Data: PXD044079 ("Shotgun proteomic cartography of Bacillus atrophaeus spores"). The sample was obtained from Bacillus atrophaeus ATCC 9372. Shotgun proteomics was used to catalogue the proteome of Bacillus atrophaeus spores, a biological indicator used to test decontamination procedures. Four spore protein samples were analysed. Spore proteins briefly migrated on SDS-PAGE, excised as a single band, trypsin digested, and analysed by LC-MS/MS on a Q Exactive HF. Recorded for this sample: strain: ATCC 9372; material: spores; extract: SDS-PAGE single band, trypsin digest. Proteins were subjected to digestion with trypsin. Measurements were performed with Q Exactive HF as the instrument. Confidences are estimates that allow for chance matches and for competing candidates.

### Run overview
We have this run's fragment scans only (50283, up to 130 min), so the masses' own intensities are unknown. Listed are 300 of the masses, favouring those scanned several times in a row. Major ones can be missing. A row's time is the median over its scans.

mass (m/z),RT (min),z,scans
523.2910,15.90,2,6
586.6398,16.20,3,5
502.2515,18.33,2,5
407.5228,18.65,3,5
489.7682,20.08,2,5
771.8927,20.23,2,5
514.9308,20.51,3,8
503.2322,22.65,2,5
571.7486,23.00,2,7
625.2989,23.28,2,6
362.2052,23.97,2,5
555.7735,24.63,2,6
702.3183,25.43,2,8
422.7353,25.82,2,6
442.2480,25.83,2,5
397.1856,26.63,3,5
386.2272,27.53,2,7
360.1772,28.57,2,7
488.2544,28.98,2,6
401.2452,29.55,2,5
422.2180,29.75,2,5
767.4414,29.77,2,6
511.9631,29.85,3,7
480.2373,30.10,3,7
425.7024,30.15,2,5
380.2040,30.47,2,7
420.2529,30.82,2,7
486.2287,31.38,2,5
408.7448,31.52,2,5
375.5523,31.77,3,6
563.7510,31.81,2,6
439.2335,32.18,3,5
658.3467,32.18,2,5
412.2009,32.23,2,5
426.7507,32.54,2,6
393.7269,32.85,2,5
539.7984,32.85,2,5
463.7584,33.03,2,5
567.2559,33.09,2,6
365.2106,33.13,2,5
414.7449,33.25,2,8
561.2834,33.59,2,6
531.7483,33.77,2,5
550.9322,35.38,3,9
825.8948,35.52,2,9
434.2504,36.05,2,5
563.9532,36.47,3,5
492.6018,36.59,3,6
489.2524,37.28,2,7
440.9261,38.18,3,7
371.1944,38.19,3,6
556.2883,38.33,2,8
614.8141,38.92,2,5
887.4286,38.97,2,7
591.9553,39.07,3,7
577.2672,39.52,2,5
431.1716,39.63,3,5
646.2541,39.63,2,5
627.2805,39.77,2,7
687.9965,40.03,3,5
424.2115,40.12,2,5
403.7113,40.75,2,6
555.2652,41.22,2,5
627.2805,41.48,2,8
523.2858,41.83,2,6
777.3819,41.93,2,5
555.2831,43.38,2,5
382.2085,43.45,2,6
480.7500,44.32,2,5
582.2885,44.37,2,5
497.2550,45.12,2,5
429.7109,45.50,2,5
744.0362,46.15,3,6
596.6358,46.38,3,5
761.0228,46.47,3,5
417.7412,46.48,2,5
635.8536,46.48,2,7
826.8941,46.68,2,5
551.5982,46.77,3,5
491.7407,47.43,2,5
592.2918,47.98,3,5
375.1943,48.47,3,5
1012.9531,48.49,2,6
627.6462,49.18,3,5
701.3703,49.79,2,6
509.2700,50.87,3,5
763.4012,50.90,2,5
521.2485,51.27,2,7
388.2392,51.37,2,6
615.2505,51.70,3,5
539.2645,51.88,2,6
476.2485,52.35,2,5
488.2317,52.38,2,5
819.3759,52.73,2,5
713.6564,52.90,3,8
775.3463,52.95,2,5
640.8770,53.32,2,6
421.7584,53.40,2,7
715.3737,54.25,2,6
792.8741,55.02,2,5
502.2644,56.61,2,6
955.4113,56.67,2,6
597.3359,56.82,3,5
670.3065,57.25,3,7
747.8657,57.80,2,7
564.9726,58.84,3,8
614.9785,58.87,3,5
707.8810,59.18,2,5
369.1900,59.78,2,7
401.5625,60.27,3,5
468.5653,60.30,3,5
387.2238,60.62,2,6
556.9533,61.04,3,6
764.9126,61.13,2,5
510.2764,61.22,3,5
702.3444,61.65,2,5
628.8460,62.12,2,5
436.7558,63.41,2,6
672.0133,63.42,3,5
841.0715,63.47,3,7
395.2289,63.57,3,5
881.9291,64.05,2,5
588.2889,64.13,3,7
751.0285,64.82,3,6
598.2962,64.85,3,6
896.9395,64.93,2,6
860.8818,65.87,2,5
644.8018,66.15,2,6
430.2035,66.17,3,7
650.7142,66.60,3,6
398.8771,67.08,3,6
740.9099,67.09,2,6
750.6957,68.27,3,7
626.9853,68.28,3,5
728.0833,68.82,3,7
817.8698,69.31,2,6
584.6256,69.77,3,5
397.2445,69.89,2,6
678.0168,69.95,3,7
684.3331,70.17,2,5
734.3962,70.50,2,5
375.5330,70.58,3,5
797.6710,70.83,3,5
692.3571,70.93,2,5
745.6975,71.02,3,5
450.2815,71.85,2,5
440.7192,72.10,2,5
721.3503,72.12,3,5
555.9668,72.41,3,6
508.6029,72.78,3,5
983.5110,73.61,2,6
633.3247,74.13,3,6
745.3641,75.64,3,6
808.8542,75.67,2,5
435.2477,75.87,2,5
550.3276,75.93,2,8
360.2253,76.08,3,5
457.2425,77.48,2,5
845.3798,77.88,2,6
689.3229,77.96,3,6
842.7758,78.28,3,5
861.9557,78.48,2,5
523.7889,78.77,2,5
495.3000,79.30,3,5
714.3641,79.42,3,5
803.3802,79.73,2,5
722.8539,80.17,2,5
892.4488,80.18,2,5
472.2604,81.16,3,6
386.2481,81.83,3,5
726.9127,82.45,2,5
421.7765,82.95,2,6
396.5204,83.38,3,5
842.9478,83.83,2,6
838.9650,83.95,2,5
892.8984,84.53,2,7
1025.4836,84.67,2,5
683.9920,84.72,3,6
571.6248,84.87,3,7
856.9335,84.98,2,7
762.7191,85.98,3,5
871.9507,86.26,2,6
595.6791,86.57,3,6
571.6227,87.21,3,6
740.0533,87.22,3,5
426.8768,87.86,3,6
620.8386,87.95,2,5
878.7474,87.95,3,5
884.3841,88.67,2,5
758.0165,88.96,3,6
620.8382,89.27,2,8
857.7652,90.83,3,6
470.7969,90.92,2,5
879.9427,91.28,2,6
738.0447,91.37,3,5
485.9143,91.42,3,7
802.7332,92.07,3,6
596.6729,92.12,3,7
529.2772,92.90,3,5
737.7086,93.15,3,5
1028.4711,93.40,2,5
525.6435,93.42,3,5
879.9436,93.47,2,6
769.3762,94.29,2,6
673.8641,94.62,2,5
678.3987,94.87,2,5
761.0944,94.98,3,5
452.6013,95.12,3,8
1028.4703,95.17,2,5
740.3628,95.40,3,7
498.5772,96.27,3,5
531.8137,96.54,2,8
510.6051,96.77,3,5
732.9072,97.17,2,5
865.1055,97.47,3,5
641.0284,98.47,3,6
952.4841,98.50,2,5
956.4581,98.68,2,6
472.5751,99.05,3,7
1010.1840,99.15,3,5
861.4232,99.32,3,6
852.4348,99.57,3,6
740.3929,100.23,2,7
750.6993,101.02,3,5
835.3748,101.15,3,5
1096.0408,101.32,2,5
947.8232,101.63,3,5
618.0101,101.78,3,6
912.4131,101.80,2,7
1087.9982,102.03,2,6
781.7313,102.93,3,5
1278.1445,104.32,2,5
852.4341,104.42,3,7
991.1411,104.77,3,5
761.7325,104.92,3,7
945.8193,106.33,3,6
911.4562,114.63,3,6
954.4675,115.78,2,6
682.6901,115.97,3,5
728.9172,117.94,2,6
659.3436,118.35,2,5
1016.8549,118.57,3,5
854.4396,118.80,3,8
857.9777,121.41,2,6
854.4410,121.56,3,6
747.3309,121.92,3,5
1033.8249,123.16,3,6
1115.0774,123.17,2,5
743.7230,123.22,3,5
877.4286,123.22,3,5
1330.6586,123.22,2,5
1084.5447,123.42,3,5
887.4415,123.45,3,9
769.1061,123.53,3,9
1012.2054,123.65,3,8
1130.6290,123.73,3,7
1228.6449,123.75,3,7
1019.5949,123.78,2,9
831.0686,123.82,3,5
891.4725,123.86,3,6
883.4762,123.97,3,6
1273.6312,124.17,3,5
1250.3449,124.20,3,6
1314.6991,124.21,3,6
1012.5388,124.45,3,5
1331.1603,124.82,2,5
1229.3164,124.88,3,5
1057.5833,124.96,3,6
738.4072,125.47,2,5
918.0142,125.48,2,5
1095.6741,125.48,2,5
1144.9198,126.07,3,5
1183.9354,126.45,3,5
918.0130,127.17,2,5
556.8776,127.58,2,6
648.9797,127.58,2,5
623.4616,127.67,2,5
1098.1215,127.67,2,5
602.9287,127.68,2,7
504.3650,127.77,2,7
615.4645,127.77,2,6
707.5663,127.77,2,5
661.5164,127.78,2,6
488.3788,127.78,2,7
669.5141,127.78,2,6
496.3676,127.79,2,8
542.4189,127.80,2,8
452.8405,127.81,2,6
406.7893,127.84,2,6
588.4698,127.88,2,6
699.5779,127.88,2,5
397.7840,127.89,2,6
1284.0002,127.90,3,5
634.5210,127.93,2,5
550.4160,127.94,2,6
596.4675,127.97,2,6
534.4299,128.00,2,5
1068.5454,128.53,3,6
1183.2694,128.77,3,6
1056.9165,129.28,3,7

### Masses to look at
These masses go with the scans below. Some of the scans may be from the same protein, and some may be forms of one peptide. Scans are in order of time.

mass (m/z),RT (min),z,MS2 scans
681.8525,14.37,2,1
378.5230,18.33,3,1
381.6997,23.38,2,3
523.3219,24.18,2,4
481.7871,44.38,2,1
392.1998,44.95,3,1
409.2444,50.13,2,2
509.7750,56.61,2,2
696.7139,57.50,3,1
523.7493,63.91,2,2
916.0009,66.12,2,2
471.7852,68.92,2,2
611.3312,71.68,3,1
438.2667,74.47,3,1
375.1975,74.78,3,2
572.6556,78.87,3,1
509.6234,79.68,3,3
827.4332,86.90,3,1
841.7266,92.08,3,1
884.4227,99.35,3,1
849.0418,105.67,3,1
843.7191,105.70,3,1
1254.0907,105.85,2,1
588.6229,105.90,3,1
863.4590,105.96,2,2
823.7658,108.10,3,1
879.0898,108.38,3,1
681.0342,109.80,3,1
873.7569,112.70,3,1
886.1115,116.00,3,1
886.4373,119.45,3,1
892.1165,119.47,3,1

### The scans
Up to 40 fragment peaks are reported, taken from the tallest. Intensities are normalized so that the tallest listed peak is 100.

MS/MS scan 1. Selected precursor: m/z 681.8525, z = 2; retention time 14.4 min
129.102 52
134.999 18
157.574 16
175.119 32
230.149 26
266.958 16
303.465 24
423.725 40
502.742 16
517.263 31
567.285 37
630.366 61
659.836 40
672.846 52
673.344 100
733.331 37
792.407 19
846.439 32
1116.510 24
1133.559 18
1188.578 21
Annotated peaks: 175.12 = y1; 630.37 = y5; 846.44 = y7; 423.73 = y7²⁺; 1133.56 = y10; 567.29 = y10²⁺; 230.15 = b2; 517.26 = b5; 733.33 = b7; 1188.58 = b11; 1116.51 = y10-NH3; 672.85 = precursor-H2O²⁺; 673.34 = precursor-NH3²⁺
Peptide call: TKTADTDEGLRR - 0.90
From: acetyl-CoA C-acetyltransferase (BATR1942_10390, A0ABM5LYN8)

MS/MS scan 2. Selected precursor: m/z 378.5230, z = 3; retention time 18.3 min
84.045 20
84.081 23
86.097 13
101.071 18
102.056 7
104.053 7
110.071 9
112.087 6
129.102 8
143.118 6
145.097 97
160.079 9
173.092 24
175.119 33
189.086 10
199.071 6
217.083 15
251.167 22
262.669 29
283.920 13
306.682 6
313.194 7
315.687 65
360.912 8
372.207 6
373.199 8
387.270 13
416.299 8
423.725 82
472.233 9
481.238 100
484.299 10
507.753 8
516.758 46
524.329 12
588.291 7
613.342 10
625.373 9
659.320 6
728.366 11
Annotated peaks: 175.12 = y1; 251.17 = y4²⁺; 315.69 = y5²⁺; 373.20 = y6²⁺; 423.73 = y7²⁺; 481.24 = y8²⁺; 516.76 = y9²⁺; 173.09 = b2; 484.30 = y4-NH3; 613.34 = y5-NH3; 306.68 = y5-H2O²⁺; 728.37 = y6-NH3; 472.23 = y8-H2O²⁺; 507.75 = y9-H2O²⁺; 145.10 = a2; 189.09 = int(DT-CO); 199.07 = int(DT-H2O); 217.08 = int(DT); 84.05 = immonium E-H2O; 86.10 = immonium L/I; 102.06 = immonium E; 112.09 = immonium R-NH3
Peptide call: TADTDEGLRR - 0.99
From: acetyl-CoA C-acetyltransferase (BATR1942_10390, A0ABM5LYN8)

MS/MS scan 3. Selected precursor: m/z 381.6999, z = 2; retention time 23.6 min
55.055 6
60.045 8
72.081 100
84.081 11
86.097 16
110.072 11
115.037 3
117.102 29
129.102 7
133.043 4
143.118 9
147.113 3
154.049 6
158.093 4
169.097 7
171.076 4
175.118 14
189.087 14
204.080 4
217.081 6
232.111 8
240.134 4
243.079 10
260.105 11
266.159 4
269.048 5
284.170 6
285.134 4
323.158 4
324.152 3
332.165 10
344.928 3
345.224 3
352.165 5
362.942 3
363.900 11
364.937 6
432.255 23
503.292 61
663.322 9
Annotated peaks: 175.12 = y1; 345.22 = y3; 432.26 = y4; 503.29 = y5; 663.32 = y6; 332.17 = y6²⁺; 260.11 = b2; 158.09 = y1-NH3; 323.16 = y6-H2O²⁺; 232.11 = a2; 60.05 = immonium S; 72.08 = immonium V; 86.10 = immonium L/I; 133.04 = immonium C(cam)
Peptide call: VC(+57.02)ASGLR - 0.99
From: acetyl-CoA C-acetyltransferase (BATR1942_10390, A0ABM5LYN8)

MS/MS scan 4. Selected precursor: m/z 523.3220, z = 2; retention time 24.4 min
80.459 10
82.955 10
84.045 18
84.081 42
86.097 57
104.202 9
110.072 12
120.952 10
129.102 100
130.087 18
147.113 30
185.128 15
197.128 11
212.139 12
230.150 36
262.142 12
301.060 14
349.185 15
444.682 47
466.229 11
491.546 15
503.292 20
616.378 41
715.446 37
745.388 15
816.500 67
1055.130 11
Annotated peaks: 503.29 = y5; 616.38 = y6; 715.45 = y7; 816.50 = y8; 230.15 = b2; 212.14 = b2-H2O; 84.08 = immonium K-NH3; 86.10 = immonium L/I
Peptide call: TKTVIVSAAR - 0.90
From: acetyl-CoA C-acetyltransferase (BATR1942_10390, A0ABM5LYN8)

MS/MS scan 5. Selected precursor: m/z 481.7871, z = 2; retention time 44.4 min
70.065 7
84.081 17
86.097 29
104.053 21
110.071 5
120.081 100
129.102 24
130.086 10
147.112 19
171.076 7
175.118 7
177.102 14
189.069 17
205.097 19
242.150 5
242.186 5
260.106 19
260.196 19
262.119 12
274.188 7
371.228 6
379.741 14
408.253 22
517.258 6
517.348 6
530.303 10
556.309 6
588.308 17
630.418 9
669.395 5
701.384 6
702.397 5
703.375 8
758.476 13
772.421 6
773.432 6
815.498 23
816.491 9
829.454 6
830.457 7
Annotated peaks: 147.11 = y1; 260.20 = y2; 630.42 = y5; 758.48 = y7; 379.74 = y7²⁺; 815.50 = y8; 408.25 = y8²⁺; 205.10 = b2; 262.12 = b3; 703.38 = b7; 129.10 = y1-H2O; 130.09 = y1-NH3; 242.19 = y2-H2O; 371.23 = y3-H2O; 177.10 = a2; 242.15 = int(GAL); 84.08 = immonium K-NH3; 86.10 = immonium L/I; 120.08 = immonium F
Peptide call: FGGALKELK - 0.99
From: acetyl-CoA C-acetyltransferase (BATR1942_10390, A0ABM5LYN8)

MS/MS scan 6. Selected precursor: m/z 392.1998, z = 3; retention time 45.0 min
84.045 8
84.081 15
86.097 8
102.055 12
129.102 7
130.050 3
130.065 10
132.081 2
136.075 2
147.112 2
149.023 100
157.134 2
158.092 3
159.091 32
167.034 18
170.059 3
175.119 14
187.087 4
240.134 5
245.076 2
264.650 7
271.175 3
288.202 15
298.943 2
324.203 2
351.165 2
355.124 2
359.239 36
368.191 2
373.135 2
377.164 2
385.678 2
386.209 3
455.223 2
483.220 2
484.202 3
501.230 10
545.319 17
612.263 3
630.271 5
Annotated peaks: 175.12 = y1; 288.20 = y2; 359.24 = y3; 545.32 = y4; 501.23 = b4; 630.27 = b5; 158.09 = y1-NH3; 271.18 = y2-NH3; 264.65 = y4-NH3²⁺; 240.13 = b2-H2O; 368.19 = b3-H2O; 483.22 = b4-H2O; 484.20 = b4-NH3; 612.26 = b5-H2O; 245.08 = int(DE); 355.12 = int(EQD-H2O); 373.14 = int(EQD); 84.05 = immonium E-H2O; 84.08 = immonium K-NH3; 86.10 = immonium L/I; 102.06 = immonium E; 159.09 = immonium W
Peptide call: KEQDEWALR - 0.99
From: acetyl-CoA C-acetyltransferase (BATR1942_10390, A0ABM5LYN8)

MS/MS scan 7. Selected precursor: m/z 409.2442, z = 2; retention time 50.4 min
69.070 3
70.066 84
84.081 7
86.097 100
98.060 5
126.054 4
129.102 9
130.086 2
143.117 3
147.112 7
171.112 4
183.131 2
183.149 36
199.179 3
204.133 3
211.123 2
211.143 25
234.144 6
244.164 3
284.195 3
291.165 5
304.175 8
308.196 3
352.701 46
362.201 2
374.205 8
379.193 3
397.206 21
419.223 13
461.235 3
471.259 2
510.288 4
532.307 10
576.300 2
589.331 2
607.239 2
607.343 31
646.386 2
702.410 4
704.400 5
Annotated peaks: 147.11 = y1; 234.14 = y2; 397.21 = y3; 510.29 = y4; 607.34 = y5; 304.18 = y5²⁺; 704.40 = y6; 352.70 = y6²⁺; 211.14 = b2; 308.20 = b3; 129.10 = y1-H2O; 130.09 = y1-NH3; 379.19 = y3-H2O; 589.33 = y5-H2O; 183.15 = a2; 374.21 = int(PIY); 461.24 = int(PIYS); 471.26 = int(PPIY); 70.07 = immonium P; 84.08 = immonium K-NH3; 86.10 = immonium L/I
Peptide call: LPPIYSK - 0.99
From: acetyl-CoA C-acetyltransferase (BATR1942_10390, A0ABM5LYN8)
Probable co-eluting peptide: IGIIGASGK [z=2] - 171.11 = b2; 204.13 = y2; 284.20 = b3; 291.17 = y3; 362.20 = y4; 419.22 = y5; 532.31 = y6; 702.41 = y8

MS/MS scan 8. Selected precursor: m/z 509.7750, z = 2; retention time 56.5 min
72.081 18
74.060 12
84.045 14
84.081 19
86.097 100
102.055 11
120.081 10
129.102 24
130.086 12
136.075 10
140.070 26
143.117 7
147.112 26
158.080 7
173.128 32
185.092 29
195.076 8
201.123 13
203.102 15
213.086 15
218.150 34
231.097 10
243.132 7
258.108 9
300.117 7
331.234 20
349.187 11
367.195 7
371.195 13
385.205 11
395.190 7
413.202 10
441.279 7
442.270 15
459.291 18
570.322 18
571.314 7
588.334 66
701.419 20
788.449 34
Annotated peaks: 147.11 = y1; 218.15 = y2; 331.23 = y3; 459.29 = y4; 588.33 = y5; 701.42 = y6; 788.45 = y7; 231.10 = b2; 129.10 = y1-H2O; 130.09 = y1-NH3; 201.12 = y2-NH3; 441.28 = y4-H2O; 570.32 = y5-H2O; 213.09 = b2-H2O; 300.12 = b3-H2O; 413.20 = b4-H2O; 102.06 = a1; 203.10 = a2; 243.13 = int(LE); 258.11 = int(EQ); 371.20 = int(LEQ); 74.06 = immonium T; 84.05 = immonium E-H2O; 84.08 = immonium K-NH3; 86.10 = immonium L/I
Peptide call: ETSLEQLAK - 0.99
From: acetyl-CoA C-acetyltransferase (BATR1942_10390, A0ABM5LYN8)

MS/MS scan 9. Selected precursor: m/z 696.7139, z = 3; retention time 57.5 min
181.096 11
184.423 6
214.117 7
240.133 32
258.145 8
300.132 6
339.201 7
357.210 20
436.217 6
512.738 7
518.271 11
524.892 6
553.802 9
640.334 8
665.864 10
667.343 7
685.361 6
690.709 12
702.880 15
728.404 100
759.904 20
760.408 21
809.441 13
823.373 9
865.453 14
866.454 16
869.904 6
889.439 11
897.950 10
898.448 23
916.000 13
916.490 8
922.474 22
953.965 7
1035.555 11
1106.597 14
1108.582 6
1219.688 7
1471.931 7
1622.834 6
Annotated peaks: 518.27 = y6; 728.40 = y8; 865.45 = y9; 922.47 = y10; 1035.56 = y11; 1106.60 = y12; 553.80 = y12²⁺; 1219.69 = y13; 702.88 = y16²⁺; 759.90 = y17²⁺; 809.44 = y18²⁺; 866.45 = y19²⁺; 916.00 = y20²⁺; 258.15 = b2; 357.21 = b3; 665.86 = y15-NH3²⁺; 240.13 = b2-H2O; 339.20 = b3-H2O; 667.34 = b6-NH3; 690.71 = precursor-H2O³⁺; 214.12 = int(VN); 760.41 = y17²⁺ M+1
Peptide call: EKVNVNGGAIALGHPIGASGAR - 0.99
From: acetyl-CoA C-acetyltransferase (BATR1942_10390, A0ABM5LYN8)

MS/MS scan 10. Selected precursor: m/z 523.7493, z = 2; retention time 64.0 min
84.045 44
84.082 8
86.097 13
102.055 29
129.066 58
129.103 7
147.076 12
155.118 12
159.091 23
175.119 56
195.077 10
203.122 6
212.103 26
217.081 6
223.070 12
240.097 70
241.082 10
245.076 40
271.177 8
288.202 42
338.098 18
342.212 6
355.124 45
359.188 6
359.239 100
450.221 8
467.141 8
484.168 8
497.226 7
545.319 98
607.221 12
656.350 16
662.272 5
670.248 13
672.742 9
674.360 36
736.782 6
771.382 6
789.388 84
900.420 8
Compared with scan 6, this peptide measures about 128.09 Da lighter. Shared peaks include scan 6's y1, y2, y3 and y4.
Annotated peaks: 175.12 = y1; 288.20 = y2; 359.24 = y3; 545.32 = y4; 674.36 = y5; 789.39 = y6; 271.18 = y2-NH3; 342.21 = y3-NH3; 656.35 = y5-H2O; 771.38 = y6-H2O; 900.42 = y7-NH3; 450.22 = y7-H2O²⁺; 240.10 = b2-H2O; 241.08 = b2-NH3; 355.12 = b3-H2O; 484.17 = b4-H2O; 670.25 = b5-H2O; 102.06 = a1; 217.08 = int(DE-CO); 245.08 = int(DE); 84.05 = immonium E-H2O; 86.10 = immonium L/I; 159.09 = immonium W
Peptide call: EQDEWALR - 0.99
From: acetyl-CoA C-acetyltransferase (BATR1942_10390, A0ABM5LYN8)

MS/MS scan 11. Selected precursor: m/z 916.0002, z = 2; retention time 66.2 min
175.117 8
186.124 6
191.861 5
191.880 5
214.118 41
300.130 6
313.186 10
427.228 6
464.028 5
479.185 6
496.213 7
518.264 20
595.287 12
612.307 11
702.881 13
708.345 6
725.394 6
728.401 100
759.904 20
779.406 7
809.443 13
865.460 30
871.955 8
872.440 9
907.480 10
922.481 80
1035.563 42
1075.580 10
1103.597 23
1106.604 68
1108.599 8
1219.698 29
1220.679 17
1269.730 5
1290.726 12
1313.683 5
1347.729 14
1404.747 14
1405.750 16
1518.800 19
Relative to scan 9, this peptide measures about 257.13 Da lighter. The peaks in common include scan 9's y9, y10, y11, y12, y13, y16²⁺, y17²⁺ and y18²⁺.
Annotated peaks: 175.12 = y1; 518.26 = y6; 728.40 = y8; 865.46 = y9; 922.48 = y10; 1035.56 = y11; 1106.60 = y12; 1219.70 = y13; 1290.73 = y14; 1347.73 = y15; 1404.75 = y16; 702.88 = y16²⁺; 1518.80 = y17; 759.90 = y17²⁺; 809.44 = y18²⁺; 214.12 = b2; 313.19 = b3; 427.23 = b4; 612.31 = b7; 725.39 = b8; 1103.60 = b12; 595.29 = b7-NH3; 779.41 = b9-NH3; 186.12 = a2; 907.48 = precursor-NH3²⁺; 300.13 = int(NGGA); 1405.75 = y16 M+1
Peptide call: VNVNGGAIALGHPIGASGAR - 0.99
From: acetyl-CoA C-acetyltransferase (BATR1942_10390, A0ABM5LYN8)

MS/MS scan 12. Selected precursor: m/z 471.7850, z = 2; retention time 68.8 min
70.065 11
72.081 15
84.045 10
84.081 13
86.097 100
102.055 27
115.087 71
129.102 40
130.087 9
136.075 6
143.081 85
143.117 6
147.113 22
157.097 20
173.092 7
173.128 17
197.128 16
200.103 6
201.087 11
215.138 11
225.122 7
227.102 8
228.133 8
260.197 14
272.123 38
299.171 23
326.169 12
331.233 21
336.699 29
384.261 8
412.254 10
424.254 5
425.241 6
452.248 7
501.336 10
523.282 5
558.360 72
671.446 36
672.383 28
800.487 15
Annotated peaks: 147.11 = y1; 260.20 = y2; 331.23 = y3; 501.34 = y5; 558.36 = y6; 671.45 = y7; 800.49 = y8; 143.08 = b2; 272.12 = b3; 129.10 = y1-H2O; 130.09 = y1-NH3; 115.09 = a2; 173.09 = int(AE-CO); 201.09 = int(AE); 228.13 = int(LGG); 299.17 = int(GGIA); 84.05 = immonium E-H2O; 84.08 = immonium K-NH3; 86.10 = immonium L/I; 102.06 = immonium E
Peptide call: AAELGGIAIK - 0.99
From: acetyl-CoA C-acetyltransferase (BATR1942_10390, A0ABM5LYN8)

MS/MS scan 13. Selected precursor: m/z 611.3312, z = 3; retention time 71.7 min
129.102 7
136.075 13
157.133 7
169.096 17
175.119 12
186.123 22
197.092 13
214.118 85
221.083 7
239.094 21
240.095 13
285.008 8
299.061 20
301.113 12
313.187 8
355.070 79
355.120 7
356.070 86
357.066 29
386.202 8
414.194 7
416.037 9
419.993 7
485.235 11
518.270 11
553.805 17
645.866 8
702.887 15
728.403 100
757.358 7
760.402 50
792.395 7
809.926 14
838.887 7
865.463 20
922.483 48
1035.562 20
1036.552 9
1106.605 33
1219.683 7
Compared with scan 11, the neutral mass is about 0.99 Da heavier. Recurring here: that scan's y6, y8, y9, y10, y11, y12, y13 and y16²⁺. Moved by the same mass, divided by the ion's charge: that scan's y17²⁺ to 760.40.
Annotated peaks: 175.12 = y1; 518.27 = y6; 728.40 = y8; 865.46 = y9; 922.48 = y10; 1035.56 = y11; 1106.61 = y12; 553.81 = y12²⁺; 1219.68 = y13; 645.87 = y14²⁺; 702.89 = y16²⁺; 760.40 = y17²⁺; 214.12 = b2; 313.19 = b3; 485.24 = b5; 197.09 = b2-NH3; 186.12 = a2; 301.11 = int(N(+0.98)GGA)
Peptide call: VNVN(+0.98)GGAIALGHPIGASGAR - 0.99
From: acetyl-CoA C-acetyltransferase (BATR1942_10390, A0ABM5LYN8)

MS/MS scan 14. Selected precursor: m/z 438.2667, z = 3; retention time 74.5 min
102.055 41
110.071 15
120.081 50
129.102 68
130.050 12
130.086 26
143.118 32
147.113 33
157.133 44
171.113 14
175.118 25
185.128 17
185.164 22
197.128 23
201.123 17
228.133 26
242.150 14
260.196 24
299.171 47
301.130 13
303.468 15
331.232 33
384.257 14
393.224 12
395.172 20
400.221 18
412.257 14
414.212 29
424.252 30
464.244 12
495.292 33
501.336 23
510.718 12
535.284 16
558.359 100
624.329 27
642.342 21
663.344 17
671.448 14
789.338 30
Relative to scan 12, this peptide measures about 370.22 Da heavier. Shared peaks include that scan's y1, y2, y3, y5, y6 and y7. Shifted by that mass: scan 12's b3 to 642.34 (b6 here).
Annotated peaks: 147.11 = y1; 260.20 = y2; 331.23 = y3; 501.34 = y5; 558.36 = y6; 671.45 = y7; 642.34 = b6; 129.10 = y1-H2O; 130.09 = y1-NH3; 424.25 = b4-H2O; 495.29 = b5-H2O; 624.33 = b6-H2O; 102.06 = a1; 228.13 = int(LGG); 242.15 = int(GIA); 299.17 = int(GGIA); 384.26 = int(LKAA); 400.22 = int(KAAE)
Peptide call: ELKAAELGGIAIK - 0.99
From: acetyl-CoA C-acetyltransferase (BATR1942_10390, A0ABM5LYN8)

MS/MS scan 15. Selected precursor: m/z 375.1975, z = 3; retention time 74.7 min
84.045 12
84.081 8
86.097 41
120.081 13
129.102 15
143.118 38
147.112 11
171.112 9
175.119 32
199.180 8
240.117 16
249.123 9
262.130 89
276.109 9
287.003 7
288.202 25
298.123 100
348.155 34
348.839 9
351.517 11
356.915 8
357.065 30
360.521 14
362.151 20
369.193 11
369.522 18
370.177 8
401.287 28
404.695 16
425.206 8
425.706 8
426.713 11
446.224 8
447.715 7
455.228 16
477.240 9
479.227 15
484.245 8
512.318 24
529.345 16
Annotated peaks: 175.12 = y1; 288.20 = y2; 401.29 = y3; 529.35 = y4; 370.18 = y6²⁺; 426.71 = y7²⁺; 477.24 = y8²⁺; 351.52 = y9³⁺; 171.11 = b2; 512.32 = y4-NH3; 143.12 = a2; 369.19 = precursor-H2O³⁺; 369.52 = precursor-NH3³⁺; 84.05 = immonium Q-NH3; 86.10 = immonium L/I
Peptide call: AVTLGDQIIR + a calcium ion in place of two protons (+37.947 Da) (site open) - 0.90
From: acetyl-CoA C-acetyltransferase (BATR1942_10390, A0ABM5LYN8)

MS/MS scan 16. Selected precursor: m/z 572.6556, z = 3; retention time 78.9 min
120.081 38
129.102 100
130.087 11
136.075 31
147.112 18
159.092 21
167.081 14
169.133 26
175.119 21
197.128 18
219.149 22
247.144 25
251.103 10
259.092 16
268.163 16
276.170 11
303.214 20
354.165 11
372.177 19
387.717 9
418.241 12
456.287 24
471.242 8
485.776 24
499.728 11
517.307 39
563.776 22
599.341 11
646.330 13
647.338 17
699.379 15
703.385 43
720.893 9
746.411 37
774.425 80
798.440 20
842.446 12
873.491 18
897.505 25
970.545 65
Annotated peaks: 147.11 = y1; 303.21 = y2; 418.24 = y3; 517.31 = y4; 703.39 = y5; 774.43 = y6; 387.72 = y6²⁺; 873.49 = y7; 970.55 = y8; 485.78 = y8²⁺; 720.89 = y12²⁺; 276.17 = b2; 647.34 = b5; 746.41 = b6; 129.10 = y1-H2O; 130.09 = y1-NH3; 169.13 = int(VP-CO); 197.13 = int(VP); 259.09 = int(EE); 268.16 = int(PVA); 354.17 = int(EEI-H2O); 372.18 = int(EEI); 471.24 = int(EEIV); 120.08 = immonium F; 159.09 = immonium W
Peptide call: FKEEIVPVAWVDRK - 0.99
From: acetyl-CoA C-acetyltransferase (BATR1942_10390, A0ABM5LYN8)

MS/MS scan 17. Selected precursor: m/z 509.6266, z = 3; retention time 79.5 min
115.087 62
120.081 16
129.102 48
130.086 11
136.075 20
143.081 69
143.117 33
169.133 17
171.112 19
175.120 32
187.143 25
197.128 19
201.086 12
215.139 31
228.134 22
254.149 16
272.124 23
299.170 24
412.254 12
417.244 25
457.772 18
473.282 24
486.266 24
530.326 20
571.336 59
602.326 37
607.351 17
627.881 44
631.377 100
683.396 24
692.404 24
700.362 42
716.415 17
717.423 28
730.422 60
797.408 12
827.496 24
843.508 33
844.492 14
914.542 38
Annotated peaks: 175.12 = y1; 473.28 = y4; 602.33 = y5; 730.42 = y6; 843.51 = y7; 914.54 = y8; 457.77 = y8²⁺; 571.34 = y11²⁺; 627.88 = y12²⁺; 692.40 = y13²⁺; 143.08 = b2; 272.12 = b3; 683.40 = y13-H2O²⁺; 115.09 = a2; 143.12 = int(LG-CO); 171.11 = int(LG); 201.09 = int(AE); 228.13 = int(LN); 299.17 = int(ALN)
Peptide call: AAELGGIAIKEALNR as its M+1 isotope - 0.90
From: acetyl-CoA C-acetyltransferase (BATR1942_10390, A0ABM5LYN8)

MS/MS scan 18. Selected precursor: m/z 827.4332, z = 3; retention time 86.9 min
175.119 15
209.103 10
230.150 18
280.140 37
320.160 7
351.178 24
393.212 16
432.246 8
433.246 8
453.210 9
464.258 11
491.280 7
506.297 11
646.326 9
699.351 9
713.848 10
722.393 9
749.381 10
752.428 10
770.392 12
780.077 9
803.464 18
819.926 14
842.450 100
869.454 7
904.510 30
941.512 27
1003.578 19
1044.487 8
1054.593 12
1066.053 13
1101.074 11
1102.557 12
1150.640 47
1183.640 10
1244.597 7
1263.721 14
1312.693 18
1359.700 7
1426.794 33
Annotated peaks: 175.12 = y1; 646.33 = y5; 842.45 = y7; 941.51 = y8; 1054.59 = y9; 1183.64 = y10; 1312.69 = y11; 1101.07 = y19²⁺; 780.08 = y20³⁺; 280.14 = b3; 351.18 = b4; 464.26 = b5; 713.85 = b13²⁺; 770.39 = b14²⁺; 819.93 = b15²⁺; 209.10 = int(AH)
Peptide call: AAHAIDEGKFKEEIVPVAWVDR - 0.90
From: acetyl-CoA C-acetyltransferase (BATR1942_10390, A0ABM5LYN8)

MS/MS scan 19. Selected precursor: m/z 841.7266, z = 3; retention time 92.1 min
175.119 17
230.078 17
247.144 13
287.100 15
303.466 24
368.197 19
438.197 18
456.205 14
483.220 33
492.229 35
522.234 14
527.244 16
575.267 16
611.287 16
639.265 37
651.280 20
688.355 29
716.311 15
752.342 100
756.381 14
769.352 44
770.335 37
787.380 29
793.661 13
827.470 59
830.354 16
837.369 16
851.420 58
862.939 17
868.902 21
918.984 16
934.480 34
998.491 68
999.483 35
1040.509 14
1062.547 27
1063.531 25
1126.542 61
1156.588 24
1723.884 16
Annotated peaks: 492.23 = y4; 639.27 = y5; 752.34 = y6; 851.42 = y7; 998.49 = y8; 1126.54 = y10; 868.90 = y17²⁺; 716.31 = b8; 1040.51 = b12; 575.27 = y5-CH4SO; 688.36 = y6-CH4SO; 934.48 = y8-CH4SO; 1062.55 = y10-CH4SO; 456.21 = b5-H2O; 527.24 = b6-H2O; 769.35 = b9-H2O; 770.34 = b9-NH3; 230.08 = int(ND); 247.14 = int(FV); 287.10 = int(NDG); 483.22 = int(PGVND)
Peptide call: EGSVTAGNAPGVNDGAGAFVLM(+15.99)SEEK - 0.90
From: acetyl-CoA C-acetyltransferase (BATR1942_10390, A0ABM5LYN8)

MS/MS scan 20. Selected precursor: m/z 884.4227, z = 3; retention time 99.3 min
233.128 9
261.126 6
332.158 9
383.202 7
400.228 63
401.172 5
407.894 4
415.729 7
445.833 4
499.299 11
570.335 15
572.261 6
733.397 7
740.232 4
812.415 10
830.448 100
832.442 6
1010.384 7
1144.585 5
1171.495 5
Annotated peaks: 400.23 = y4; 499.30 = y5; 570.34 = y6; 733.40 = y7; 830.45 = y8; 415.73 = y8²⁺; 812.42 = b8; 383.20 = y4-NH3; 233.13 = int(PY-CO); 261.13 = int(PY); 332.16 = int(PYA)
Peptide call: AQDGDILVAGGM(+15.99)ESM(+15.99)SNIPYAVPAGR - 0.60
From: acetyl-CoA C-acetyltransferase (BATR1942_10390, A0ABM5LYN8), if the peptide is right

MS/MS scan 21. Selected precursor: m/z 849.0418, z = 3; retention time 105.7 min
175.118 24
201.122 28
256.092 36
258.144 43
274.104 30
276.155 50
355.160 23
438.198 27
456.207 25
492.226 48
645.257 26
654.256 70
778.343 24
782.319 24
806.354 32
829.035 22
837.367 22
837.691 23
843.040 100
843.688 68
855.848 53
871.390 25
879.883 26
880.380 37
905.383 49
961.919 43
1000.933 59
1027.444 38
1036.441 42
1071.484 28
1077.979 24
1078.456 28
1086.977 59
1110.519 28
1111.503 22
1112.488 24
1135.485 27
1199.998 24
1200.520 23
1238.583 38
Annotated peaks: 276.16 = y2; 492.23 = y4; 879.88 = y17²⁺; 1000.93 = y20²⁺; 1036.44 = y21²⁺; 1086.98 = y22²⁺; 274.10 = b3; 258.14 = y2-H2O; 1027.44 = y21-H2O²⁺; 1077.98 = y22-H2O²⁺; 1078.46 = y22-NH3²⁺; 256.09 = b3-H2O; 355.16 = b4-H2O; 456.21 = b5-H2O; 843.04 = precursor-H2O³⁺; 201.12 = int(VT); 880.38 = y17²⁺ M+1
Peptide call: EGSVTAGNAPGVNDGAGAFVLMSEEK + a calcium ion in place of two protons (+37.947 Da) (site open) - 0.40
From: acetyl-CoA C-acetyltransferase (BATR1942_10390, A0ABM5LYN8), if the peptide is right

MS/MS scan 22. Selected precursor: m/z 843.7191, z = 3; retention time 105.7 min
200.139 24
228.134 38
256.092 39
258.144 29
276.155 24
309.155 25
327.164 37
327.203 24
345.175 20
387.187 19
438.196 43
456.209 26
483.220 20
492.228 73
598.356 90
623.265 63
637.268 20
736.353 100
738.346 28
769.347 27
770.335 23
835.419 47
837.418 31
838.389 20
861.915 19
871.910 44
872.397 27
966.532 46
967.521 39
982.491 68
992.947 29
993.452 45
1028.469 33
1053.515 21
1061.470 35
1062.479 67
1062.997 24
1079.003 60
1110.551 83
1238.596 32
Annotated peaks: 276.16 = y2; 492.23 = y4; 623.27 = y5; 736.35 = y6; 835.42 = y7; 982.49 = y8; 1053.52 = y9; 1110.55 = y10; 1238.60 = y12; 871.91 = y17²⁺; 992.95 = y20²⁺; 1028.47 = y21²⁺; 1079.00 = y22²⁺; 258.14 = y2-H2O; 387.19 = y3-H2O; 256.09 = b3-H2O; 456.21 = b5-H2O; 769.35 = b9-H2O; 770.34 = b9-NH3; 345.18 = int(GSVT); 993.45 = y20²⁺ M+1
Peptide call: EGSVTAGNAPGVNDGAGAFVLMSEEK plus a sodium ion in place of a proton (+21.982 Da), site not determined - 0.90
From: acetyl-CoA C-acetyltransferase (BATR1942_10390, A0ABM5LYN8)

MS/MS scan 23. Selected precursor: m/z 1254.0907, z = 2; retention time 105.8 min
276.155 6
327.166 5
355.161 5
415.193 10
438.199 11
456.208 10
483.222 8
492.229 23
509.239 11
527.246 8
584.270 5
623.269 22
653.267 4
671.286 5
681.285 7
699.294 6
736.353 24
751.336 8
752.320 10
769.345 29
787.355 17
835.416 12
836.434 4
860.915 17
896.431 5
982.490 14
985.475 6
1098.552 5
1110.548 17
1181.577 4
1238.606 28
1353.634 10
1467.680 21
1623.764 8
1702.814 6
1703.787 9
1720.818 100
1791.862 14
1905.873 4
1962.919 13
Against scan 19, this peptide measures about 15.99 Da lighter. Shared peaks include scan 19's y4. Shifted by that mass: that scan's y5 to 623.27, y6 to 736.35, y7 to 835.42, y8 to 982.49, y10 to 1110.55.
Annotated peaks: 276.16 = y2; 492.23 = y4; 623.27 = y5; 736.35 = y6; 835.42 = y7; 982.49 = y8; 1110.55 = y10; 1181.58 = y11; 1238.61 = y12; 1353.63 = y13; 1467.68 = y14; 1623.76 = y16; 1720.82 = y17; 860.92 = y17²⁺; 1791.86 = y18; 896.43 = y18²⁺; 1962.92 = y20; 787.36 = b9; 1702.81 = y17-H2O; 1703.79 = y17-NH3; 355.16 = b4-H2O; 456.21 = b5-H2O; 527.25 = b6-H2O; 584.27 = b7-H2O; 699.29 = b8-NH3; 769.35 = b9-H2O; 483.22 = int(PGVND)
Peptide call: EGSVTAGNAPGVNDGAGAFVLMSEEK - 0.99
From: acetyl-CoA C-acetyltransferase (BATR1942_10390, A0ABM5LYN8)

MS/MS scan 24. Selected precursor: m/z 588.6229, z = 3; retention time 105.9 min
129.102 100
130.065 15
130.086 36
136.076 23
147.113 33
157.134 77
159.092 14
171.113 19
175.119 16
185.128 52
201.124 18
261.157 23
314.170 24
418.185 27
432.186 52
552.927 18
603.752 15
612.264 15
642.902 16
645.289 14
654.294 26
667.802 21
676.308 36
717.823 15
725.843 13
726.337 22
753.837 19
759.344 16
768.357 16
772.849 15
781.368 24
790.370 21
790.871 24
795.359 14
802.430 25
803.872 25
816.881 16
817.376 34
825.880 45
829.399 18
Annotated peaks: 147.11 = y1; 261.16 = y2; 802.43 = y7; 676.31 = y11²⁺; 725.84 = y12²⁺; 790.37 = y13²⁺; 825.88 = y14²⁺; 185.13 = b2; 314.17 = b3; 129.10 = y1-H2O; 130.09 = y1-NH3; 667.80 = y11-NH3²⁺; 781.37 = y13-H2O²⁺; 816.88 = y14-H2O²⁺; 817.38 = y14-NH3²⁺; 157.13 = a2; 159.09 = immonium W; 790.87 = y13²⁺ M+1
Peptide call: LAEVPWEVPTETINK, carrying a calcium ion in place of two protons (+37.947 Da) at an undetermined site - 0.90
From: acetyl-CoA C-acetyltransferase (BATR1942_10390, A0ABM5LYN8)

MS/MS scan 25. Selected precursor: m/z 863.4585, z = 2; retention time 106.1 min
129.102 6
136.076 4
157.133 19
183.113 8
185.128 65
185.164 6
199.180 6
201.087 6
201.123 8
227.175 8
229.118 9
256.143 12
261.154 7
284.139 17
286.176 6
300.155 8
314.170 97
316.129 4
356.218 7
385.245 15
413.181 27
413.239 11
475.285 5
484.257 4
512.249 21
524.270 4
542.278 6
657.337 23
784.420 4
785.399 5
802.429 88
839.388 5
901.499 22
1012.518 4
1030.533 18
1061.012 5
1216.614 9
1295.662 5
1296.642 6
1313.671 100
Compared with scan 24, the neutral mass is about 37.94 Da lighter. The peaks in common include that scan's b2, b3, y2 and y7. Shifted by that mass, divided by the ion's charge: that scan's y11²⁺ to 657.34.
Annotated peaks: 261.15 = y2; 475.29 = y4; 802.43 = y7; 901.50 = y8; 1030.53 = y9; 1216.61 = y10; 1313.67 = y11; 657.34 = y11²⁺; 185.13 = b2; 314.17 = b3; 413.24 = b4; 129.10 = y1-H2O; 784.42 = y7-H2O; 785.40 = y7-NH3; 1012.52 = y9-H2O; 1295.66 = y11-H2O; 1296.64 = y11-NH3; 157.13 = a2; 286.18 = a3; 385.25 = a4; 201.09 = int(AE); 201.12 = int(EV-CO); 229.12 = int(EV); 256.14 = int(PW-CO); 284.14 = int(PW); 300.16 = int(AEV); 316.13 = int(WE); 413.18 = int(PWE); 512.25 = int(EVPW); 542.28 = int(PTETI)
Peptide call: LAEVPWEVPTETINK - 0.99
From: acetyl-CoA C-acetyltransferase (BATR1942_10390, A0ABM5LYN8)

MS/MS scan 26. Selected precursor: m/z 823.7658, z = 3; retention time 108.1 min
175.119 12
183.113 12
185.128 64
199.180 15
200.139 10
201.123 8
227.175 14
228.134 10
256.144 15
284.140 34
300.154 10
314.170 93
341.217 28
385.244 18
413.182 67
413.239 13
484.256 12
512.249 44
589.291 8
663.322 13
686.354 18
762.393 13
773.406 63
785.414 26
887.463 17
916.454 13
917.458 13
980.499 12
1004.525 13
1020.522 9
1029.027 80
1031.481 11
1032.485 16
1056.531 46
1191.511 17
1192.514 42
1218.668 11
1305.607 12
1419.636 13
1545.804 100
Relative to scan 25, this peptide measures about 743.37 Da heavier. The peaks in common include that scan's b2, b3 and b4. Shifted by that mass, divided by the ion's charge: scan 25's y2 to 1004.53 (y9 here), y4 to 1218.67 (y11 here), y7 to 1545.80 (y14 here), y11²⁺ to 1029.03 (y18²⁺ here).
Annotated peaks: 175.12 = y1; 663.32 = y6; 762.39 = y7; 1004.53 = y9; 1218.67 = y11; 1545.80 = y14; 773.41 = y14²⁺; 887.46 = y16²⁺; 980.50 = y17²⁺; 1029.03 = y18²⁺; 185.13 = b2; 314.17 = b3; 413.24 = b4; 1020.52 = y18-NH3²⁺; 385.24 = a4; 200.14 = int(IN-CO); 228.13 = int(IN); 256.14 = int(PW-CO); 284.14 = int(PW); 300.15 = int(AEV); 413.18 = int(PWE); 512.25 = int(EVPW)
Peptide call: LAEVPWEVPTETINKVC(+57.02)ASGLR - 0.99
From: acetyl-CoA C-acetyltransferase (BATR1942_10390, A0ABM5LYN8)

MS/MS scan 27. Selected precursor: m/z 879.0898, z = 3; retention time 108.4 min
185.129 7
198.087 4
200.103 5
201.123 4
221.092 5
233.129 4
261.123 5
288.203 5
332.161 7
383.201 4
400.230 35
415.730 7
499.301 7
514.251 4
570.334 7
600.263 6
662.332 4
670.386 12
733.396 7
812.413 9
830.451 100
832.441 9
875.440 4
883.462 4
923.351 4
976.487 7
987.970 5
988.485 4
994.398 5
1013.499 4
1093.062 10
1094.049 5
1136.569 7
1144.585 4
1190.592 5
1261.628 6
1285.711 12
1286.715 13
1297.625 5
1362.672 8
Annotated peaks: 400.23 = y4; 499.30 = y5; 570.33 = y6; 733.40 = y7; 830.45 = y8; 415.73 = y8²⁺; 1362.67 = y13; 200.10 = b2; 600.26 = b6; 812.41 = b8; 883.46 = b9; 383.20 = y4-NH3; 233.13 = int(PY-CO); 261.12 = int(PY); 332.16 = int(PYA)
Peptide call: AQDGDILVAGGM(+15.99)ESMSNIPYAVPAGR - 0.65; else AQDGDILVAGGMESM(+15.99)SNIPYAVPAGR - 0.25
The fragments leave the site open.
From: acetyl-CoA C-acetyltransferase (BATR1942_10390, A0ABM5LYN8)

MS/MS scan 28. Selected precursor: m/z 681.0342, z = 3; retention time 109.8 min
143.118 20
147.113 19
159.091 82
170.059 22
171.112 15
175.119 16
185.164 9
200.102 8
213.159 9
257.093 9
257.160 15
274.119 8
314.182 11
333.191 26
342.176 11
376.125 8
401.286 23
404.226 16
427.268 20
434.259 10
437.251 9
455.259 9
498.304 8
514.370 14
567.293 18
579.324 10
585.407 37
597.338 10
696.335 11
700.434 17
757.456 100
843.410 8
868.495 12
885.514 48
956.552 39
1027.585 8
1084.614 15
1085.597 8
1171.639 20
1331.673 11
Annotated peaks: 175.12 = y1; 401.29 = y3; 514.37 = y4; 585.41 = y5; 700.43 = y6; 757.46 = y7; 885.51 = y8; 956.55 = y9; 1027.59 = y10; 1084.61 = y11; 1171.64 = y12; 1331.67 = y13; 342.18 = b5; 455.26 = b6; 597.34 = b8; 868.50 = y8-NH3; 434.26 = y8-H2O²⁺; 437.25 = b6-H2O; 579.32 = b8-H2O; 314.18 = a5; 427.27 = a6; 143.12 = int(GL-CO); 171.11 = int(GL); 200.10 = int(AQ); 274.12 = int(IC(+57.02)); 376.13 = int(C(+57.02)SGA)
Peptide call: GGGLGIAAIC(+57.02)SGAAQGDAILIR - 0.99
From: acetyl-CoA C-acetyltransferase (BATR1942_10390, A0ABM5LYN8)

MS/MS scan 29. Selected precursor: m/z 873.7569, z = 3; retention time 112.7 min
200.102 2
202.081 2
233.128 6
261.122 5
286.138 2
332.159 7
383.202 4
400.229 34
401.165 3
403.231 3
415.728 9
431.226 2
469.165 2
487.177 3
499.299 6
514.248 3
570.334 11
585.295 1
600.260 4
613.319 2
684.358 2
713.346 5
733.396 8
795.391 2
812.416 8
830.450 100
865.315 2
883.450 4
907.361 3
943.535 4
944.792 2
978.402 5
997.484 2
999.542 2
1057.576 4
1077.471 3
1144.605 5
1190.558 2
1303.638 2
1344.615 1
Annotated peaks: 400.23 = y4; 499.30 = y5; 570.33 = y6; 733.40 = y7; 830.45 = y8; 415.73 = y8²⁺; 943.54 = y9; 1057.58 = y10; 1144.61 = y11; 200.10 = b2; 487.18 = b5; 600.26 = b6; 713.35 = b7; 812.42 = b8; 883.45 = b9; 997.48 = b11; 1344.62 = b14; 383.20 = y4-NH3; 469.17 = b5-H2O; 795.39 = b8-NH3; 202.08 = int(SN); 233.13 = int(PY-CO); 261.12 = int(PY); 286.14 = int(GDI); 332.16 = int(PYA); 401.17 = int(DGDI); 431.23 = int(PYAV)
Peptide call: AQDGDILVAGGMESMSNIPYAVPAGR - 0.99
From: acetyl-CoA C-acetyltransferase (BATR1942_10390, A0ABM5LYN8)

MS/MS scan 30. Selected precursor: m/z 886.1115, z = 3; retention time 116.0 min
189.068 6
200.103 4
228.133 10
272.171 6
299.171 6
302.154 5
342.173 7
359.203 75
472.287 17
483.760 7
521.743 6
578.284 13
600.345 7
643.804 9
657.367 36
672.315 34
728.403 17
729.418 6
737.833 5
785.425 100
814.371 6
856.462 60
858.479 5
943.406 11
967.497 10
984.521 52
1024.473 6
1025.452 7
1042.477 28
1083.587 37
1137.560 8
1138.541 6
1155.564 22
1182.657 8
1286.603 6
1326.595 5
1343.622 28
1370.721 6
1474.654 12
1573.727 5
Annotated peaks: 359.20 = y3; 472.29 = y4; 600.35 = y5; 657.37 = y6; 728.40 = y7; 785.43 = y8; 856.46 = y9; 984.52 = y10; 1083.59 = y11; 1182.66 = y12; 1370.72 = y14; 814.37 = b9; 943.41 = b10; 1042.48 = b11; 1155.56 = b12; 1286.60 = b13; 1343.62 = b14; 1474.65 = b15; 1573.73 = b16; 342.17 = y3-NH3; 228.13 = y4-NH3²⁺; 967.50 = y10-NH3; 483.76 = y10-H2O²⁺; 1024.47 = b11-H2O; 1025.45 = b11-NH3; 1137.56 = b12-H2O; 1138.54 = b12-NH3; 1326.60 = b14-NH3; 189.07 = int(MG); 200.10 = int(QA); 299.17 = int(VQA); 302.15 = int(IMG)
Peptide call: AGINGSQADEVIMGMVVQAGAGQIPSR - 0.99
From: acetyl-CoA C-acetyltransferase (BATR1942_10390, A0ABM5LYN8)

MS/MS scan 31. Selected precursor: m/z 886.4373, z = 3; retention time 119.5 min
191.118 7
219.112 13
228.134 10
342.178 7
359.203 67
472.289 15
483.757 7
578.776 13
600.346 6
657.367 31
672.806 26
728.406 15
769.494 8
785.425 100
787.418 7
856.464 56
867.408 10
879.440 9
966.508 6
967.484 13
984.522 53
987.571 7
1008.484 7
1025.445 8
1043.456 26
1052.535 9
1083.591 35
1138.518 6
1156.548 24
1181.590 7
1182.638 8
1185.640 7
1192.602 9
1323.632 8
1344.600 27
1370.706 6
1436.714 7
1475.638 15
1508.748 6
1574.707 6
Against scan 30, this peptide measures about 0.98 Da heavier. Shared peaks include scan 30's y5, y6, y7, y8, y9, y10, y11 and y14. Moved by the same mass: that scan's b11 to 1043.46, b12 to 1156.55, b14 to 1344.60, b15 to 1475.64, b16 to 1574.71.
Annotated peaks: 359.20 = y3; 472.29 = y4; 600.35 = y5; 657.37 = y6; 728.41 = y7; 785.43 = y8; 856.46 = y9; 984.52 = y10; 1083.59 = y11; 1370.71 = y14; 1043.46 = b11; 1156.55 = b12; 1344.60 = b14; 1475.64 = b15; 1574.71 = b16; 342.18 = y3-NH3; 228.13 = y4-NH3²⁺; 966.51 = y10-H2O; 967.48 = y10-NH3; 483.76 = y10-H2O²⁺; 1025.45 = b11-H2O
Peptide call: AGIN(+0.98)GSQADEVIMGMVVQAGAGQIPSR - 0.75; else AGINGSQ(+0.98)ADEVIMGMVVQAGAGQIPSR - 0.05
The fragments leave the site open.
From: acetyl-CoA C-acetyltransferase (BATR1942_10390, A0ABM5LYN8)

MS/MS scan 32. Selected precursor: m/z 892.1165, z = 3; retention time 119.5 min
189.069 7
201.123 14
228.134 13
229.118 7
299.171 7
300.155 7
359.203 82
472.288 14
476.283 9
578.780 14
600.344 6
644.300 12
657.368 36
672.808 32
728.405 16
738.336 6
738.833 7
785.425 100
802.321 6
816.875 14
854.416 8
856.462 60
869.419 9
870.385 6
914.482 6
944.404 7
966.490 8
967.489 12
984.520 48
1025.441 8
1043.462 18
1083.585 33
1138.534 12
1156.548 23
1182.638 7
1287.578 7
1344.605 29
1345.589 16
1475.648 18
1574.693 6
Annotated peaks: 359.20 = y3; 472.29 = y4; 600.34 = y5; 657.37 = y6; 728.41 = y7; 785.43 = y8; 856.46 = y9; 984.52 = y10; 1083.59 = y11; 944.40 = b10; 1043.46 = b11; 1156.55 = b12; 228.13 = y4-NH3²⁺; 967.49 = y10-NH3; 1025.44 = b11-H2O; 1138.53 = b12-H2O; 189.07 = int(GM); 201.12 = int(IN(+0.98)-CO); 229.12 = int(IN(+0.98)); 299.17 = int(VQA)
Peptide call: AGIN(+0.98)GSQADEVIM(+15.99)GMVVQAGAGQIPSR as its M+1 isotope - 0.85
From: acetyl-CoA C-acetyltransferase (BATR1942_10390, A0ABM5LYN8)

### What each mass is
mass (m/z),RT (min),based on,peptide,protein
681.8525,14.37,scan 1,TKTADTDEGLRR,acetyl-CoA C-acetyltransferase (A0ABM5LYN8)
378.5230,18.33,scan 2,TADTDEGLRR,acetyl-CoA C-acetyltransferase (A0ABM5LYN8)
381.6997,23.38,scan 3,VC(+57.02)ASGLR,acetyl-CoA C-acetyltransferase (A0ABM5LYN8)
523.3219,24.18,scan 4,TKTVIVSAAR,acetyl-CoA C-acetyltransferase (A0ABM5LYN8)
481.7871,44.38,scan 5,FGGALKELK,acetyl-CoA C-acetyltransferase (A0ABM5LYN8)
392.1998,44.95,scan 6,KEQDEWALR,acetyl-CoA C-acetyltransferase (A0ABM5LYN8)
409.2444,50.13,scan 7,LPPIYSK,acetyl-CoA C-acetyltransferase (A0ABM5LYN8)
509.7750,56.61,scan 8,ETSLEQLAK,acetyl-CoA C-acetyltransferase (A0ABM5LYN8)
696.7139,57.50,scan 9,EKVNVNGGAIALGHPIGASGAR,acetyl-CoA C-acetyltransferase (A0ABM5LYN8)
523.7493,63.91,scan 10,EQDEWALR,acetyl-CoA C-acetyltransferase (A0ABM5LYN8)
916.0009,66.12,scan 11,VNVNGGAIALGHPIGASGAR,acetyl-CoA C-acetyltransferase (A0ABM5LYN8)
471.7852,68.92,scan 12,AAELGGIAIK,acetyl-CoA C-acetyltransferase (A0ABM5LYN8)
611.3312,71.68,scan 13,VNVN(+0.98)GGAIALGHPIGASGAR,acetyl-CoA C-acetyltransferase (A0ABM5LYN8)
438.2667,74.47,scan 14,ELKAAELGGIAIK,acetyl-CoA C-acetyltransferase (A0ABM5LYN8)
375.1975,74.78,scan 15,AVTLGDQIIR + a calcium ion in place of two protons (+37.947 Da) (site open),acetyl-CoA C-acetyltransferase (A0ABM5LYN8)
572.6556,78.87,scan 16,FKEEIVPVAWVDRK,acetyl-CoA C-acetyltransferase (A0ABM5LYN8)
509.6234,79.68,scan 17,AAELGGIAIKEALNR as its M+1 isotope,acetyl-CoA C-acetyltransferase (A0ABM5LYN8)
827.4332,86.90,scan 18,AAHAIDEGKFKEEIVPVAWVDR,acetyl-CoA C-acetyltransferase (A0ABM5LYN8)
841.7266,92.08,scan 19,EGSVTAGNAPGVNDGAGAFVLM(+15.99)SEEK,acetyl-CoA C-acetyltransferase (A0ABM5LYN8)
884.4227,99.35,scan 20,AQDGDILVAGGM(+15.99)ESM(+15.99)SNIPYAVPAGR (uncertain),"acetyl-CoA C-acetyltransferase (A0ABM5LYN8), if the peptide is right"
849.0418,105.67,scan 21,"EGSVTAGNAPGVNDGAGAFVLMSEEK and a calcium ion in place of two protons (+37.947 Da), position not fixed by the fragments (only a guess)","acetyl-CoA C-acetyltransferase (A0ABM5LYN8), if the peptide is right"
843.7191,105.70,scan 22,EGSVTAGNAPGVNDGAGAFVLMSEEK with a sodium ion in place of a proton (+21.982 Da); the site is not settled,acetyl-CoA C-acetyltransferase (A0ABM5LYN8)
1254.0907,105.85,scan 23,EGSVTAGNAPGVNDGAGAFVLMSEEK,acetyl-CoA C-acetyltransferase (A0ABM5LYN8)
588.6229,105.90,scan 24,"LAEVPWEVPTETINK and a calcium ion in place of two protons (+37.947 Da), position not fixed by the fragments",acetyl-CoA C-acetyltransferase (A0ABM5LYN8)
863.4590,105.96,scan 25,LAEVPWEVPTETINK,acetyl-CoA C-acetyltransferase (A0ABM5LYN8)
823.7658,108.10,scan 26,LAEVPWEVPTETINKVC(+57.02)ASGLR,acetyl-CoA C-acetyltransferase (A0ABM5LYN8)
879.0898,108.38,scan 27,AQDGDILVAGGM(+15.99)ESMSNIPYAVPAGR (site uncertain),acetyl-CoA C-acetyltransferase (A0ABM5LYN8)
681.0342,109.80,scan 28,GGGLGIAAIC(+57.02)SGAAQGDAILIR,acetyl-CoA C-acetyltransferase (A0ABM5LYN8)
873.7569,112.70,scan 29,AQDGDILVAGGMESMSNIPYAVPAGR,acetyl-CoA C-acetyltransferase (A0ABM5LYN8)
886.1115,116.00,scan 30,AGINGSQADEVIMGMVVQAGAGQIPSR,acetyl-CoA C-acetyltransferase (A0ABM5LYN8)
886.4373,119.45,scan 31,AGIN(+0.98)GSQADEVIMGMVVQAGAGQIPSR (site uncertain),acetyl-CoA C-acetyltransferase (A0ABM5LYN8)
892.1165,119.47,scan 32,AGIN(+0.98)GSQADEVIM(+15.99)GMVVQAGAGQIPSR as its M+1 isotope,acetyl-CoA C-acetyltransferase (A0ABM5LYN8)

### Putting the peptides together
- Scans 1, 2, 3, 4, 5, 6, 7, 8, 9, 10, 11, 12, 13, 14, 15, 16, 17, 18, 19, 22, 23, 24, 25, 26, 27, 28, 29, 30, 31 and 32: 23 peptides of acetyl-CoA C-acetyltransferase (BATR1942_10390, A0ABM5LYN8). These scans cover residues 2-11, 17-67, 72-129, 173-181, 186-208, 211-264, 336-357 and 370-391 of its 393 residues. Scans 20 and 21 may belong here too.